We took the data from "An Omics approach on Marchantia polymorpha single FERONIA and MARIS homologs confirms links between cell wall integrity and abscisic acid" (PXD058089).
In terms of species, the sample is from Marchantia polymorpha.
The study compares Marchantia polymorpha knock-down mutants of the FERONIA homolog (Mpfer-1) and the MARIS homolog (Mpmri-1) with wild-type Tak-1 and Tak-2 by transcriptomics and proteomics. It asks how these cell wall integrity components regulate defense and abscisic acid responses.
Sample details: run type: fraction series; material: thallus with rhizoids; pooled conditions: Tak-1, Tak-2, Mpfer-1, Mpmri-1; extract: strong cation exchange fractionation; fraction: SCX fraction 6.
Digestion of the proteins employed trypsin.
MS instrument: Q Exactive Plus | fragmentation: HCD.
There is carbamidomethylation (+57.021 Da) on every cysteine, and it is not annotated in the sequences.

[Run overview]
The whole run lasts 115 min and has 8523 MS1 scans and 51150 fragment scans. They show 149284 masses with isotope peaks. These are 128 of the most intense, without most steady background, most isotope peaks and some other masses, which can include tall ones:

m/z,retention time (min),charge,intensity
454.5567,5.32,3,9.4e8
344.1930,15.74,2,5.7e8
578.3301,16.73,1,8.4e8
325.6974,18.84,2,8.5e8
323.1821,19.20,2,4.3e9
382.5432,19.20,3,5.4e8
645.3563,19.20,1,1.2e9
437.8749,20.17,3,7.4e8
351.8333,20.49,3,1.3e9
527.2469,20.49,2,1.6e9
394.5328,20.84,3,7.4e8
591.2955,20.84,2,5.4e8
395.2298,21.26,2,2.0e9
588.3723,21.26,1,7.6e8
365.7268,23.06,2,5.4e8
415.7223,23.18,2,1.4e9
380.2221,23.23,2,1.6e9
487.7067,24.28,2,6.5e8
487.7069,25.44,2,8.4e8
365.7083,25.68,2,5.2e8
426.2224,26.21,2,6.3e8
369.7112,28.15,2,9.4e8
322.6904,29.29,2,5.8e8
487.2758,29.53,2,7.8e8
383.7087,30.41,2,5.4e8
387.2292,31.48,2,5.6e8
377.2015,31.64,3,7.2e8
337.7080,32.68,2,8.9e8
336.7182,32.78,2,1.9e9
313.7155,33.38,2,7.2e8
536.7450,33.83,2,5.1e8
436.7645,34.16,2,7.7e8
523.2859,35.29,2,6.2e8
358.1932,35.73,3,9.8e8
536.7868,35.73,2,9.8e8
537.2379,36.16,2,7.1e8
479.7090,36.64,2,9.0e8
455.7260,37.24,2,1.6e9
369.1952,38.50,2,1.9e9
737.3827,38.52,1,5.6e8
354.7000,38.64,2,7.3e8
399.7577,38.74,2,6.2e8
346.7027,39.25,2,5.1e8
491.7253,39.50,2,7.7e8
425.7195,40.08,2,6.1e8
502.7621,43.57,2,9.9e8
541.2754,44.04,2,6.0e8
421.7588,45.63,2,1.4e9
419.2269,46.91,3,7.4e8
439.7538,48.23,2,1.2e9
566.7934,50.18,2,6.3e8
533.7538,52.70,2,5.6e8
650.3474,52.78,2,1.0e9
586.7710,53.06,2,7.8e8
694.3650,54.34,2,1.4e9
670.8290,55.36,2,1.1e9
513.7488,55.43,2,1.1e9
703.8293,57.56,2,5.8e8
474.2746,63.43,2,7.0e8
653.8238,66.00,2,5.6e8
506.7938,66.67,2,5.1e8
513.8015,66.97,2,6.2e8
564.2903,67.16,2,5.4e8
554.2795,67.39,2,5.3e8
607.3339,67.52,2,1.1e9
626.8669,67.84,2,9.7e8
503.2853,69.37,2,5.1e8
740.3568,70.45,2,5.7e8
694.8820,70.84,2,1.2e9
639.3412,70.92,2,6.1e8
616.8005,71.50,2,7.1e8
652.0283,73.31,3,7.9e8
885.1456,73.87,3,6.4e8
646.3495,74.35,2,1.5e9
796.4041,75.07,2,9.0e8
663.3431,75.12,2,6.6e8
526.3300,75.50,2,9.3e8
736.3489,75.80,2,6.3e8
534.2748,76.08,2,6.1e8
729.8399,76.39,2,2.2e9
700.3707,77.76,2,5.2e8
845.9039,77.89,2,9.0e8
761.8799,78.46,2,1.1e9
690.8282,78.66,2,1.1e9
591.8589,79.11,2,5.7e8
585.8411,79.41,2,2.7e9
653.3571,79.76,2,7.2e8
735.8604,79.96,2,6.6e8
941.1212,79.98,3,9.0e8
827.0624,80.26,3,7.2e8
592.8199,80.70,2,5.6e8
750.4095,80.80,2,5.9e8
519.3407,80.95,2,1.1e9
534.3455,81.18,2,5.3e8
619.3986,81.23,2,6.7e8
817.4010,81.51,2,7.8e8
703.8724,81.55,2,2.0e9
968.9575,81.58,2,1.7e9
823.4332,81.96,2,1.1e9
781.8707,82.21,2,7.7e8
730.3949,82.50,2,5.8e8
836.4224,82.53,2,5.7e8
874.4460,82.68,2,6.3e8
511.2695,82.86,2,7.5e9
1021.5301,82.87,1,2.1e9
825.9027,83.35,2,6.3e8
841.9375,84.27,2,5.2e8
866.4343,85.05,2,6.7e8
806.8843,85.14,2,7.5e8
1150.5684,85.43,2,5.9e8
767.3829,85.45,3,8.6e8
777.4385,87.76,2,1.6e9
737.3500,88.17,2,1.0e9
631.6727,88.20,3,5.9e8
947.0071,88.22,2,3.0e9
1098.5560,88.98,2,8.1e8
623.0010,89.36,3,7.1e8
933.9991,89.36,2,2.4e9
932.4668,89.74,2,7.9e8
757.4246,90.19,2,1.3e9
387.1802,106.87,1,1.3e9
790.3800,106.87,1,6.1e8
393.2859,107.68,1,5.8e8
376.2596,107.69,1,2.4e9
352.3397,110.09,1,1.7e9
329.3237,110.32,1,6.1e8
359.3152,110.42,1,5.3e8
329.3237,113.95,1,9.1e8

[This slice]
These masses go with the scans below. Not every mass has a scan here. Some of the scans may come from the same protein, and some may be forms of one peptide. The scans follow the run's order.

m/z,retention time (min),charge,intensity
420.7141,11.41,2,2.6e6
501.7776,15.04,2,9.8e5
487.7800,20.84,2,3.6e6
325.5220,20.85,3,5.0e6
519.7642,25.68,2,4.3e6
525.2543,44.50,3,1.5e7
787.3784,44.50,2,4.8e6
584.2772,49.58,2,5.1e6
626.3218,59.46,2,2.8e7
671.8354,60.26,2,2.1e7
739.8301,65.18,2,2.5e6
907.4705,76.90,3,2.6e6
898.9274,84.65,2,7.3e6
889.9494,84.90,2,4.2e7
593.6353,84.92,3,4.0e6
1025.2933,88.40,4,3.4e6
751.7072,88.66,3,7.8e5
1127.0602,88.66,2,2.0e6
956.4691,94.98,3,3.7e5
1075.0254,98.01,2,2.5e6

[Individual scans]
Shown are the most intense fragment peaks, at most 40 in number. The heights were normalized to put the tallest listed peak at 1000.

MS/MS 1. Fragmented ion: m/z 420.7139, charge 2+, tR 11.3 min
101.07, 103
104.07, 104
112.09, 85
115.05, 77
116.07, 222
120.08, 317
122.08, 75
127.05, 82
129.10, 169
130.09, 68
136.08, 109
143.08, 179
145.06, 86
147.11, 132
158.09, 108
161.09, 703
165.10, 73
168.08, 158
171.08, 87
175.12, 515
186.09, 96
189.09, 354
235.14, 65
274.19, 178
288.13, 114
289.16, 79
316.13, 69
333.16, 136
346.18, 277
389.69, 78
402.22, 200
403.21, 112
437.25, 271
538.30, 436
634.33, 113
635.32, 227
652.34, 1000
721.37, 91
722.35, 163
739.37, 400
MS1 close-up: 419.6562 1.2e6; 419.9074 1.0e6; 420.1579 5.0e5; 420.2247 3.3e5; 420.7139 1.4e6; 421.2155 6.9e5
Annotated peaks: 175.12 -> y1 +R; 274.19 -> y2 +V; 437.25 -> y3 +Y; 538.30 -> y4 +T; 652.34 -> y5 +N; 739.37 -> y6 +S; 189.09 -> b2 +TS; 158.09 -> y1-NH3; 634.33 -> y5-H2O; 635.32 -> y5-NH3; 721.37 -> y6-H2O; 722.35 -> y6-NH3; 171.08 -> b2-H2O; 161.09 -> a2; 112.09 -> R-NH3 immonium; 136.08 -> Y immonium
Peptide candidates:
1. TSNTYVR (very strong, 99%)
From: HNL class nucleotide-binding site protein (I3VLG6)

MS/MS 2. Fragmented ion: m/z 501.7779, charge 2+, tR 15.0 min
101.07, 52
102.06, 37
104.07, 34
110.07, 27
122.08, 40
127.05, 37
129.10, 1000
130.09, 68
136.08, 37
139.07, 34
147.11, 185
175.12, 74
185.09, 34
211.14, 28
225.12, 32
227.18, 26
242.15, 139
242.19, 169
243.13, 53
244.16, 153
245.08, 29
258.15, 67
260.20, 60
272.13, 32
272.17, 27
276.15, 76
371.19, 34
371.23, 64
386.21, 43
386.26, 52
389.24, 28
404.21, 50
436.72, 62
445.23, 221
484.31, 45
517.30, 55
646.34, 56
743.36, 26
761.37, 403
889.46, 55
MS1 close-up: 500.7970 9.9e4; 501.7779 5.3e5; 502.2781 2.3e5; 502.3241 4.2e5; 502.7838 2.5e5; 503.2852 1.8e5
Annotated peaks: 147.11 -> y1 +K; 276.15 -> y2 +E; 404.21 -> y3 +Q; 517.30 -> y4 +I; 646.34 -> y5 +E; 761.37 -> y6 +D; 889.46 -> y7 +K; 445.23 -> y7(2+); 242.19 -> b2 +LK; 129.10 -> y1-H2O; 130.09 -> y1-NH3; 258.15 -> y2-H2O; 386.21 -> y3-H2O; 743.36 -> y6-H2O; 436.72 -> y7-NH3(2+); 225.12 -> int EI-H2O; 242.15 -> int IQ; 243.13 -> int EI; 245.08 -> int DE; 371.19 -> int EIQ; 101.07 -> Q immonium; 102.06 -> E immonium
Peptide candidates:
1. LKDEIQEK (very strong, 99%)
From: Kinesin motor domain-containing protein (AXG93_3789s1140, A0A176WFF7)

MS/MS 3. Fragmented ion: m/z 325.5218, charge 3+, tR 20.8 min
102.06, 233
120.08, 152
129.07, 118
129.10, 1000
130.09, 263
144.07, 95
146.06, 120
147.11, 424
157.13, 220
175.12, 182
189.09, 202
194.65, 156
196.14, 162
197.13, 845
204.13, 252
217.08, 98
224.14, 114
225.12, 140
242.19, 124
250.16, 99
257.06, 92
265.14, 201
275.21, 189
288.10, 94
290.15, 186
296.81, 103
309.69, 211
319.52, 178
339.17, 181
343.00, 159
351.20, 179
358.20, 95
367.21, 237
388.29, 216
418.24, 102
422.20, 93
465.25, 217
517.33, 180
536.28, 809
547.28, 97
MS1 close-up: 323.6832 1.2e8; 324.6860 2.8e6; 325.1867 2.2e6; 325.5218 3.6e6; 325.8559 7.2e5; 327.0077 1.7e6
Annotated peaks: 147.11 -> y1 +K; 275.21 -> y2 +K; 388.29 -> y3 +L; 194.65 -> y3(2+); 517.33 -> y4 +E; 309.69 -> y5(2+) +T; 367.21 -> y6(2+) +D; 129.10 -> y1-H2O; 130.09 -> y1-NH3; 250.16 -> y4-H2O(2+); 358.20 -> y6-H2O(2+); 224.14 -> b2-H2O; 225.12 -> b2-NH3; 339.17 -> b3-H2O; 319.52 -> prec-H2O(3+); 102.06 -> E immonium
Peptide candidates:
1. QLDTELKK (very strong, 99%)
From: Glucose-6-phosphate 1-dehydrogenase (Mp_6g01190, A0AAF6BMB3)

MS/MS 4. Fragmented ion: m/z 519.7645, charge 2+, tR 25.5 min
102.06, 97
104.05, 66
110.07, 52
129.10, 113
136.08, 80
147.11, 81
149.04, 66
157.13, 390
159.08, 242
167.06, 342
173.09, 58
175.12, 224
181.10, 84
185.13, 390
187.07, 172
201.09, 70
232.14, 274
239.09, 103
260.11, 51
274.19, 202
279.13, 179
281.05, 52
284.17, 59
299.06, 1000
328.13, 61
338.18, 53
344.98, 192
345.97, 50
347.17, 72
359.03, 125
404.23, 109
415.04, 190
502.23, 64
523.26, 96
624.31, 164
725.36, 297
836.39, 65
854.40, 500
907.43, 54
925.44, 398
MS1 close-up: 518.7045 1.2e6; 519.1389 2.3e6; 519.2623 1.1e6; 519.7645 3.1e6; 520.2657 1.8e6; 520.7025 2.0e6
Annotated peaks: 175.12 -> y1 +R; 338.18 -> y2 +Y; 523.26 -> y4 +NA; 624.31 -> y5 +T; 725.36 -> y6 +T; 854.40 -> y7 +E; 925.44 -> y8 +A; 185.13 -> b2 +IA; 836.39 -> y7-H2O; 907.43 -> y8-H2O; 157.13 -> a2; 102.06 -> E immonium; 136.08 -> Y immonium
Peptide candidates:
1. IAETTNAYR (very strong, 99%)
From: DUF427 domain-containing protein (AXG93_2931s1070, A0A176VXI3)

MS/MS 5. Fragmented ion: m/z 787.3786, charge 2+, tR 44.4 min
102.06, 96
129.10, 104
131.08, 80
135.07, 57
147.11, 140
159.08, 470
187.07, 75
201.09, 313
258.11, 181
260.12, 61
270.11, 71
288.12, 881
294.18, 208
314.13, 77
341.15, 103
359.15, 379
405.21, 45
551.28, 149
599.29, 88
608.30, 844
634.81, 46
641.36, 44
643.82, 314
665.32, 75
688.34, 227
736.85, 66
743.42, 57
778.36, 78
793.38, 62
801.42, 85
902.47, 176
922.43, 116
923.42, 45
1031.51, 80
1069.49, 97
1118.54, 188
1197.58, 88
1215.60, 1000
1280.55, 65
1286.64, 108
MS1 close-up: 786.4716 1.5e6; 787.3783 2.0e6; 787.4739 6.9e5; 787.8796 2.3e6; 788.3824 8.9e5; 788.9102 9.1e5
Annotated peaks: 147.11 -> y1 +K; 294.18 -> y2 +F; 551.28 -> y4 +QE; 688.34 -> y5 +H; 801.42 -> y6 +L; 902.47 -> y7 +T; 1031.51 -> y8 +E; 1118.54 -> y9 +S; 1215.60 -> y10 +P; 608.30 -> y10(2+); 1286.64 -> y11 +A; 643.82 -> y11(2+); 736.85 -> y13(2+) +GE; 159.08 -> b2 +TG; 288.12 -> b3 +E; 359.15 -> b4 +A; 1280.55 -> b12; 129.10 -> y1-H2O; 405.21 -> y3-H2O; 1197.58 -> y10-H2O; 599.29 -> y10-H2O(2+); 634.81 -> y11-H2O(2+); 270.11 -> b3-H2O; 341.15 -> b4-H2O; 131.08 -> a2; 260.12 -> a3; 778.36 -> prec-H2O(2+); 187.07 -> int GE; 201.09 -> int EA; 258.11 -> int QE; 314.13 -> int PSE; 665.32 -> int PSETLH; 102.06 -> E immonium
Peptide candidates:
1. TGEAPSETLHQEFK (very strong, 99%)
From: Glucose-6-phosphate 1-dehydrogenase (Mp_6g01190, A0AAF6BMB3)

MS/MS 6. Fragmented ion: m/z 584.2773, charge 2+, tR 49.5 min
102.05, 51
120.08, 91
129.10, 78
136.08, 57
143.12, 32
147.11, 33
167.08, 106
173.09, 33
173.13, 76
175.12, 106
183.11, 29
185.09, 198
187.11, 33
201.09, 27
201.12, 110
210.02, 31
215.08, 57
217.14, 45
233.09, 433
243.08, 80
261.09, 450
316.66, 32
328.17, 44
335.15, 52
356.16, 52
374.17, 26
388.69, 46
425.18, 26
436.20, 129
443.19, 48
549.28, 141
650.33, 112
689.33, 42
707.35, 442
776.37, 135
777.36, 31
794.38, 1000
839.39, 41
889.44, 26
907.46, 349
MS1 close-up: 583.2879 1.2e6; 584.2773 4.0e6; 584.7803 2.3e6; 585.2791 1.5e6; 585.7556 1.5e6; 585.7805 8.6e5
Annotated peaks: 175.12 -> y1 +R; 335.15 -> y2 +C; 436.20 -> y3 +T; 549.28 -> y4 +L; 650.33 -> y5 +T; 707.35 -> y6 +G; 794.38 -> y7 +S; 907.46 -> y8 +I; 261.09 -> b2 +EM; 374.17 -> b3 +I; 316.66 -> y5-H2O(2+); 689.33 -> y6-H2O; 776.37 -> y7-H2O; 388.69 -> y7-H2O(2+); 243.08 -> b2-H2O; 356.16 -> b3-H2O; 443.19 -> b4-H2O; 102.05 -> a1; 233.09 -> a2; 173.13 -> int IS-CO; 183.11 -> int IS-H2O; 201.12 -> int IS
Peptide candidates:
1. EMISGTLTCR (very strong, 99%)
From: Glucose-6-phosphate 1-dehydrogenase (Mp_6g01190, A0AAF6BMB3)

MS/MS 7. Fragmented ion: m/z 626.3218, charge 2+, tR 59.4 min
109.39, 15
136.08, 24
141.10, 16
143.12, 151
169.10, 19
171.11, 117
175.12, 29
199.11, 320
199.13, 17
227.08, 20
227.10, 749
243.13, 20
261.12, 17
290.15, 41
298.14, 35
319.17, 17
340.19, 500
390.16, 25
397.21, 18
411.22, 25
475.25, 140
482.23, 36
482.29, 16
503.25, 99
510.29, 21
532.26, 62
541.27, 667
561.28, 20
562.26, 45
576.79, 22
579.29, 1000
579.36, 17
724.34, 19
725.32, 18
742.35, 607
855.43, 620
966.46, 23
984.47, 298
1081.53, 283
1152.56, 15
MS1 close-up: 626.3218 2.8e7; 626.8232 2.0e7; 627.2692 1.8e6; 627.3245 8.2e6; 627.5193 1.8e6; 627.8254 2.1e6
Annotated peaks: 175.12 -> y1 +R; 319.17 -> y3 +GS; 482.23 -> y4 +Y; 579.29 -> y5 +P; 290.15 -> y5(2+); 742.35 -> y6 +Y; 855.43 -> y7 +L; 984.47 -> y8 +E; 1081.53 -> y9 +P; 541.27 -> y9(2+); 1152.56 -> y10 +A; 576.79 -> y10(2+); 171.11 -> b2 +VA; 397.21 -> b4 +PE; 510.29 -> b5 +L; 561.28 -> y5-H2O; 562.26 -> y5-NH3; 724.34 -> y6-H2O; 725.32 -> y6-NH3; 966.46 -> y8-H2O; 532.26 -> y9-H2O(2+); 143.12 -> a2; 482.29 -> a5; 141.10 -> int AP-CO; 169.10 -> int AP; 199.11 -> int PE-CO; 227.10 -> int PE; 243.13 -> int EL; 261.12 -> int YP; 298.14 -> int APE; 340.19 -> int PEL; 411.22 -> int APEL; 503.25 -> int PELY; 136.08 -> Y immonium
Peptide candidates:
1. VAPELYPYGSR (very strong, 99%)
From: Glucose-6-phosphate 1-dehydrogenase (Mp_6g01190, A0AAF6BMB3)

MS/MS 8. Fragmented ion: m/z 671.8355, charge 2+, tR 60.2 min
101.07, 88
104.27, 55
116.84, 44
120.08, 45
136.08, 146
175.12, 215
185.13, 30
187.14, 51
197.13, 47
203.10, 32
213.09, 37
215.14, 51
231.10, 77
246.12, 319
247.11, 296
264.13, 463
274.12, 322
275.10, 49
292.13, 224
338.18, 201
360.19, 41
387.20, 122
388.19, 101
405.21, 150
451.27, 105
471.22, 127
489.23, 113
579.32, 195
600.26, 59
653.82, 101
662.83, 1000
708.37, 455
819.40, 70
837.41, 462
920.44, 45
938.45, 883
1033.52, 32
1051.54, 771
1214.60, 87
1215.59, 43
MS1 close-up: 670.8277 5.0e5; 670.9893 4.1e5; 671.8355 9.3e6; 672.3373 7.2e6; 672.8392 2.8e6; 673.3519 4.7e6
Annotated peaks: 175.12 -> y1 +R; 338.18 -> y2 +Y; 451.27 -> y3 +I; 579.32 -> y4 +Q; 708.37 -> y5 +E; 837.41 -> y6 +E; 938.45 -> y7 +T; 1051.54 -> y8 +L; 1214.60 -> y9 +Y; 292.13 -> b2 +QY; 405.21 -> b3 +L; 819.40 -> y6-H2O; 920.44 -> y7-H2O; 1033.52 -> y8-H2O; 274.12 -> b2-H2O; 275.10 -> b2-NH3; 387.20 -> b3-H2O; 388.19 -> b3-NH3; 489.23 -> b4-NH3; 101.07 -> a1; 264.13 -> a2; 662.83 -> prec-H2O(2+); 187.14 -> int LT-CO; 197.13 -> int LT-H2O; 203.10 -> int TE-CO; 213.09 -> int TE-H2O; 215.14 -> int LT; 231.10 -> int TE; 136.08 -> Y immonium
Peptide candidates:
1. QYLTEEQIYR (very strong, 99%)
From: Glucose-6-phosphate 1-dehydrogenase (Mp_6g01190, A0AAF6BMB3)

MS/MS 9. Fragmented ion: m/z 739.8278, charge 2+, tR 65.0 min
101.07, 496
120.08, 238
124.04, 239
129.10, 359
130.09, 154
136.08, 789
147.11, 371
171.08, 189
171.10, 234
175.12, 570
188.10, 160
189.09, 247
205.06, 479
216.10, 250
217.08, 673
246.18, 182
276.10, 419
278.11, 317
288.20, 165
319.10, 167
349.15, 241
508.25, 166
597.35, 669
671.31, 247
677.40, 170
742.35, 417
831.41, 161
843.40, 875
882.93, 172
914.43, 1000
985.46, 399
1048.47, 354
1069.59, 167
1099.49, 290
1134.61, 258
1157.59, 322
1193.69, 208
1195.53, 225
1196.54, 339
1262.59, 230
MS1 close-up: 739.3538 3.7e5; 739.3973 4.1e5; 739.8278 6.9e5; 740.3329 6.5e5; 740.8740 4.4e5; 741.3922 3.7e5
Annotated peaks: 175.12 -> y1 +R; 508.25 -> y4 +AFD; 671.31 -> y5 +Y; 742.35 -> y6 +A; 843.40 -> y7 +T; 914.43 -> y8 +A; 985.46 -> y9 +A; 217.08 -> b2 +SE; 189.09 -> a2; 278.11 -> int YN; 349.15 -> int YNA; 120.08 -> F immonium; 136.08 -> Y immonium
Peptide candidates:
1. SEYNAATAYAFDR (very strong, 99%)
From: Kinesin motor domain-containing protein (AXG93_3789s1140, A0A176WFF7)

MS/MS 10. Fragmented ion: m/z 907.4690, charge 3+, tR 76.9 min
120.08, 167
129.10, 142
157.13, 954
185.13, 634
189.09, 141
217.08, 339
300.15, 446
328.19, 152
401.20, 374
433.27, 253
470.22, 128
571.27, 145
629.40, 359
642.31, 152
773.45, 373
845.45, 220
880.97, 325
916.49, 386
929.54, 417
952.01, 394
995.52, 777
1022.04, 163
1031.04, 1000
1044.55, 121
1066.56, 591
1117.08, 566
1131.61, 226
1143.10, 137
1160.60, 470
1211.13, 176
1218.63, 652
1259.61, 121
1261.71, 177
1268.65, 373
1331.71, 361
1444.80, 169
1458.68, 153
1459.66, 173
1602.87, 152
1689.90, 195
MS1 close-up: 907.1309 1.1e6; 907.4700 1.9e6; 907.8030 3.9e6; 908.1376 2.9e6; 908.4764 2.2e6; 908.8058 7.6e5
Annotated peaks: 433.27 -> y4; 629.40 -> y6 +PV; 773.45 -> y8 +GS; 929.54 -> y10 +GV; 1131.61 -> y12 +SD; 1218.63 -> y13 +S; 1331.71 -> y14 +L; 1444.80 -> y15 +L; 1602.87 -> y17 +GT; 1689.90 -> y18 +S; 845.45 -> y18(2+); 880.97 -> y19(2+) +A; 916.49 -> y20(2+) +A; 952.01 -> y21(2+) +A; 995.52 -> y22(2+) +S; 1031.04 -> y23(2+) +A; 1066.56 -> y24(2+) +A; 1117.08 -> y25(2+) +T; 1160.60 -> y26(2+) +S; 1211.13 -> y27(2+) +T; 1268.65 -> y28(2+) +D; 185.13 -> b2 +AL; 300.15 -> b3 +D; 401.20 -> b4 +T; 129.10 -> y1-H2O; 1022.04 -> y23-H2O(2+); 470.22 -> b5-H2O; 571.27 -> b6-H2O; 642.31 -> b7-H2O; 157.13 -> a2; 189.09 -> int TS; 217.08 -> int DT
Peptide candidates:
1. ALDTSTAASAAASGTLLSSDGVGSPVGTKK (very strong, 99%)
From: Glucose-6-phosphate 1-dehydrogenase (Mp_6g01190, A0AAF6BMB3)

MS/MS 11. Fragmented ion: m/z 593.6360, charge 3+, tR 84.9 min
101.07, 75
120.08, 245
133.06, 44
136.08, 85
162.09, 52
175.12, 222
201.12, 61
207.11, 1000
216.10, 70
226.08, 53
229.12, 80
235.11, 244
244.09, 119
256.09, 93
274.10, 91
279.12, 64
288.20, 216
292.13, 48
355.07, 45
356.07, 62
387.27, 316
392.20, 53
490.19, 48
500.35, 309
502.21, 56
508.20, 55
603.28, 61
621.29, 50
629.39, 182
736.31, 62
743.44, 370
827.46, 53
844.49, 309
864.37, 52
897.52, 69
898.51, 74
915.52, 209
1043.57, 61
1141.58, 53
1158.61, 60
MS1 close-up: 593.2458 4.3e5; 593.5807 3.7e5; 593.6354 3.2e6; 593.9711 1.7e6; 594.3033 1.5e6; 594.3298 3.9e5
Annotated peaks: 175.12 -> y1 +R; 288.20 -> y2 +I; 387.27 -> y3 +V; 500.35 -> y4 +L; 629.39 -> y5 +E; 743.44 -> y6 +N; 844.49 -> y7 +T; 915.52 -> y8 +A; 1158.61 -> y10 +DQ; 235.11 -> b2 +SF; 292.13 -> b3 +G; 508.20 -> b5 +TD; 621.29 -> b6 +L; 736.31 -> b7 +D; 864.37 -> b8 +Q; 827.46 -> y7-NH3; 897.52 -> y8-H2O; 1141.58 -> y10-NH3; 490.19 -> b5-H2O; 603.28 -> b6-H2O; 207.11 -> a2; 201.12 -> int DL-CO; 216.10 -> int TN; 229.12 -> int DL; 244.09 -> int DQ; 256.09 -> int GTD-H2O; 274.10 -> int GTD; 101.07 -> Q immonium; 120.08 -> F immonium
Peptide candidates:
1. SFGTDLDQATNELVIR (very strong, 99%)
From: Glucose-6-phosphate 1-dehydrogenase (Mp_6g01190, A0AAF6BMB3)

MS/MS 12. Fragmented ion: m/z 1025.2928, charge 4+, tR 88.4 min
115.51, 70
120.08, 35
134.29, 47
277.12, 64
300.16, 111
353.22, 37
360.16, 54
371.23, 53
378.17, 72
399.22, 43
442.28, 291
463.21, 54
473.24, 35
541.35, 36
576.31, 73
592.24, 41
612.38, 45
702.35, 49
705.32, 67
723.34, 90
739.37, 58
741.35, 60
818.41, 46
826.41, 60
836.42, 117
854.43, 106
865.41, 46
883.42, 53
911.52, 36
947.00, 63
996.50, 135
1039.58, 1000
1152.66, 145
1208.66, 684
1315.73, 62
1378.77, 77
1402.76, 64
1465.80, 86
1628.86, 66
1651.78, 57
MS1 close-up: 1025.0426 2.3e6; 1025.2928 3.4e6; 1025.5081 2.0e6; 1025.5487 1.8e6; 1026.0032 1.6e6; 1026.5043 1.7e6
Annotated peaks: no ion series assigned
Peptide candidates: no confident match

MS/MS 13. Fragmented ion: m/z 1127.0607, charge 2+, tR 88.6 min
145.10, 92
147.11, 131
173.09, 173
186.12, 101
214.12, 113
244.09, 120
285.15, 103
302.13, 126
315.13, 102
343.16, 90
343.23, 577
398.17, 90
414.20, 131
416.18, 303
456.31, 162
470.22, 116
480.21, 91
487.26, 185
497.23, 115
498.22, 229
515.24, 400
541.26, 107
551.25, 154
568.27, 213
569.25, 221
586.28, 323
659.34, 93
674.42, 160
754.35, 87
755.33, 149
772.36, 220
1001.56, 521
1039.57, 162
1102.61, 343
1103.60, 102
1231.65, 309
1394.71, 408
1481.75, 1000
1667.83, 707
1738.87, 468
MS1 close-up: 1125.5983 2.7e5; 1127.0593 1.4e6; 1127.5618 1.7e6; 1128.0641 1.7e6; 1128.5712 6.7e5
Annotated peaks: 147.11 -> y1 +K; 343.23 -> y3 +PV; 456.31 -> y4 +L; 674.42 -> y6 +AF; 1001.56 -> y9 +PTE; 1102.61 -> y10 +T; 1231.65 -> y11 +E; 1394.71 -> y12 +Y; 1481.75 -> y13 +S; 1667.83 -> y14 +W; 1738.87 -> y15 +A; 173.09 -> b2 +TA; 302.13 -> b3 +E; 416.18 -> b4 +N; 515.24 -> b5 +V; 586.28 -> b6 +A; 772.36 -> b7 +W; 398.17 -> b4-H2O; 497.23 -> b5-H2O; 498.22 -> b5-NH3; 568.27 -> b6-H2O; 569.25 -> b6-NH3; 754.35 -> b7-H2O; 755.33 -> b7-NH3; 145.10 -> a2; 186.12 -> int NV-CO; 214.12 -> int NV; 244.09 -> int EN; 285.15 -> int NVA; 315.13 -> int AEN; 343.16 -> int ENV; 414.20 -> int AENV; 659.34 -> int PTEAFL
Peptide candidates:
1. TAENVAWSYETPTEAFLPVK (very strong, 99%)
From: DUF427 domain-containing protein (AXG93_2931s1070, A0A176VXI3)

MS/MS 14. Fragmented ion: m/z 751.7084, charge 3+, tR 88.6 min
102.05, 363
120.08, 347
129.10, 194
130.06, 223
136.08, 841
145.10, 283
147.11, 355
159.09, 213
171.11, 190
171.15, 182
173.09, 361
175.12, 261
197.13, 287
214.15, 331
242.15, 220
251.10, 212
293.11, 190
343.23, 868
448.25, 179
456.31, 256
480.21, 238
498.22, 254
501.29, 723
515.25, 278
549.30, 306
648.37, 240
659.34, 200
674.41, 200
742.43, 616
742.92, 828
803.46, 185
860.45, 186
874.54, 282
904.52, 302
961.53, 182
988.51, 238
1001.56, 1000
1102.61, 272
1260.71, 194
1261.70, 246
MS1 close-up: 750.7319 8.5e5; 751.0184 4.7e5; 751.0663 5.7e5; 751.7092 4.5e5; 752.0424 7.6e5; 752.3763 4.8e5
Same neutral mass as scan 13, in a different charge state and at about the same time. Shared peaks include scan 13's b2, b5, y1, y3, y4, y6, y9 and y10.
Annotated peaks: 147.11 -> y1 +K; 343.23 -> y3 +PV; 456.31 -> y4 +L; 674.41 -> y6 +AF; 803.46 -> y7 +E; 904.52 -> y8 +T; 1001.56 -> y9 +P; 501.29 -> y9(2+); 1102.61 -> y10 +T; 173.09 -> b2 +TA; 515.25 -> b5 +ENV; 129.10 -> y1-H2O; 498.22 -> b5-NH3; 145.10 -> a2; 171.11 -> int VA; 197.13 -> int PV; 251.10 -> int SY; 293.11 -> int YE; 659.34 -> int PTEAFL; 102.05 -> E immonium; 120.08 -> F immonium; 136.08 -> Y immonium; 159.09 -> W immonium
Peptide candidates:
1. TAENVAWSYETPTEAFLPVK (very strong, 99%)
From: DUF427 domain-containing protein (AXG93_2931s1070, A0A176VXI3)
Looks chimeric with: QLESGLLLVTGPFK, 2+, precursor 751.44. Ions: 242.15 -> b2; 448.25 -> y4; 549.30 -> y5; 648.37 -> y6; 874.54 -> y8; 1260.71 -> y12

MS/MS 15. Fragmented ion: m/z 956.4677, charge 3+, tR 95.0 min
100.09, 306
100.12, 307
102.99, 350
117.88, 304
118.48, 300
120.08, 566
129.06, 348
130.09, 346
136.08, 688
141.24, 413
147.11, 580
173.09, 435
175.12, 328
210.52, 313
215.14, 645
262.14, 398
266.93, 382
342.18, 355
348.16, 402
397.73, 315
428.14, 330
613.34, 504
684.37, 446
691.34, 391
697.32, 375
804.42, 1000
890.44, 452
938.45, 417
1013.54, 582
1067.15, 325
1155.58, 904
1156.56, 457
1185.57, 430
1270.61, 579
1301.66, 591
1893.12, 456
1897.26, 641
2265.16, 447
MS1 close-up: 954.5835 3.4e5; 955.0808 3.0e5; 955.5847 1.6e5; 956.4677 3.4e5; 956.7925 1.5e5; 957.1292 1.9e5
Annotated peaks: no ion series assigned
Peptide candidates: no peptide assigned

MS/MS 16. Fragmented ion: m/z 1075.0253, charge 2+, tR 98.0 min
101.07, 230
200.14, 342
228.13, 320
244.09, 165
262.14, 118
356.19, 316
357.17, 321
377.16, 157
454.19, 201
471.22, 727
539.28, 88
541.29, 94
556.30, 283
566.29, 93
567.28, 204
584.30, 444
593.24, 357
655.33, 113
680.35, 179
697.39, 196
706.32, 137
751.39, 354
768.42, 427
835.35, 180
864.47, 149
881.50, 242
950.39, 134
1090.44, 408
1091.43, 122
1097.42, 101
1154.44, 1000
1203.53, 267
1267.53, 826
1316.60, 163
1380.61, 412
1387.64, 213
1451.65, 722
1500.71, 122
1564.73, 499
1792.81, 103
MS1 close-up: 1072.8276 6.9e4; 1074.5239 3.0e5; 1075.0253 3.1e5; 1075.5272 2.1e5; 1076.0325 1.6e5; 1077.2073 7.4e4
Annotated peaks: no ion series assigned
Peptide candidates: not identified

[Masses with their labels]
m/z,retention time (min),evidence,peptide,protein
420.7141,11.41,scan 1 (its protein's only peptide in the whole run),TSNTYVR,HNL class nucleotide-binding site protein (I3VLG6) (rests on one peptide)
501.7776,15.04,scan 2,LKDEIQEK,Kinesin motor domain-containing protein (A0A176WFF7)
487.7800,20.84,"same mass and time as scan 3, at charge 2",QLDTELKK,Glucose-6-phosphate 1-dehydrogenase (A0AAF6BMB3)
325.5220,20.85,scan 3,QLDTELKK,Glucose-6-phosphate 1-dehydrogenase (A0AAF6BMB3)
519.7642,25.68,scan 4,IAETTNAYR,DUF427 domain-containing protein (A0A176VXI3)
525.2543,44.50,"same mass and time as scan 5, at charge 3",TGEAPSETLHQEFK,Glucose-6-phosphate 1-dehydrogenase (A0AAF6BMB3)
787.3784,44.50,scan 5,TGEAPSETLHQEFK,Glucose-6-phosphate 1-dehydrogenase (A0AAF6BMB3)
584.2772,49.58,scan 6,EMISGTLTCR,Glucose-6-phosphate 1-dehydrogenase (A0AAF6BMB3)
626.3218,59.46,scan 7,VAPELYPYGSR,Glucose-6-phosphate 1-dehydrogenase (A0AAF6BMB3)
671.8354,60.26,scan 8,QYLTEEQIYR,Glucose-6-phosphate 1-dehydrogenase (A0AAF6BMB3)
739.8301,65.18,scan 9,SEYNAATAYAFDR,Kinesin motor domain-containing protein (A0A176WFF7)
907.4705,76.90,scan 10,ALDTSTAASAAASGTLLSSDGVGSPVGTKK,Glucose-6-phosphate 1-dehydrogenase (A0AAF6BMB3)
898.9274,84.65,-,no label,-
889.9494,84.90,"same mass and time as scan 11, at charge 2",SFGTDLDQATNELVIR,Glucose-6-phosphate 1-dehydrogenase (A0AAF6BMB3)
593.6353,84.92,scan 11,SFGTDLDQATNELVIR,Glucose-6-phosphate 1-dehydrogenase (A0AAF6BMB3)
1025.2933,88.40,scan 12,no label,-
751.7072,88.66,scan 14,TAENVAWSYETPTEAFLPVK,DUF427 domain-containing protein (A0A176VXI3)
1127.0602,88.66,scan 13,TAENVAWSYETPTEAFLPVK,DUF427 domain-containing protein (A0A176VXI3)
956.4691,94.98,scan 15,no label,-
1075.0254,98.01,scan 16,no label,-

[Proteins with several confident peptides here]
- Scans 2 and 9: 2 peptides of Kinesin motor domain-containing protein (AXG93_3789s1140, A0A176WFF7). These scans cover residues 198-210 and 760-767 of its 1335 residues.
- Scans 3, 5, 6, 7, 8, 10 and 11: 7 peptides of Glucose-6-phosphate 1-dehydrogenase (Mp_6g01190, A0AAF6BMB3). These scans cover residues 78-121, 184-193, 226-233, 295-304, 489-504 and 587-597 of its 623 residues.
- Scans 4, 13 and 14: 2 peptides of DUF427 domain-containing protein (AXG93_2931s1070, A0A176VXI3). These scans cover residues 137-145 and 262-281 of its 330 residues.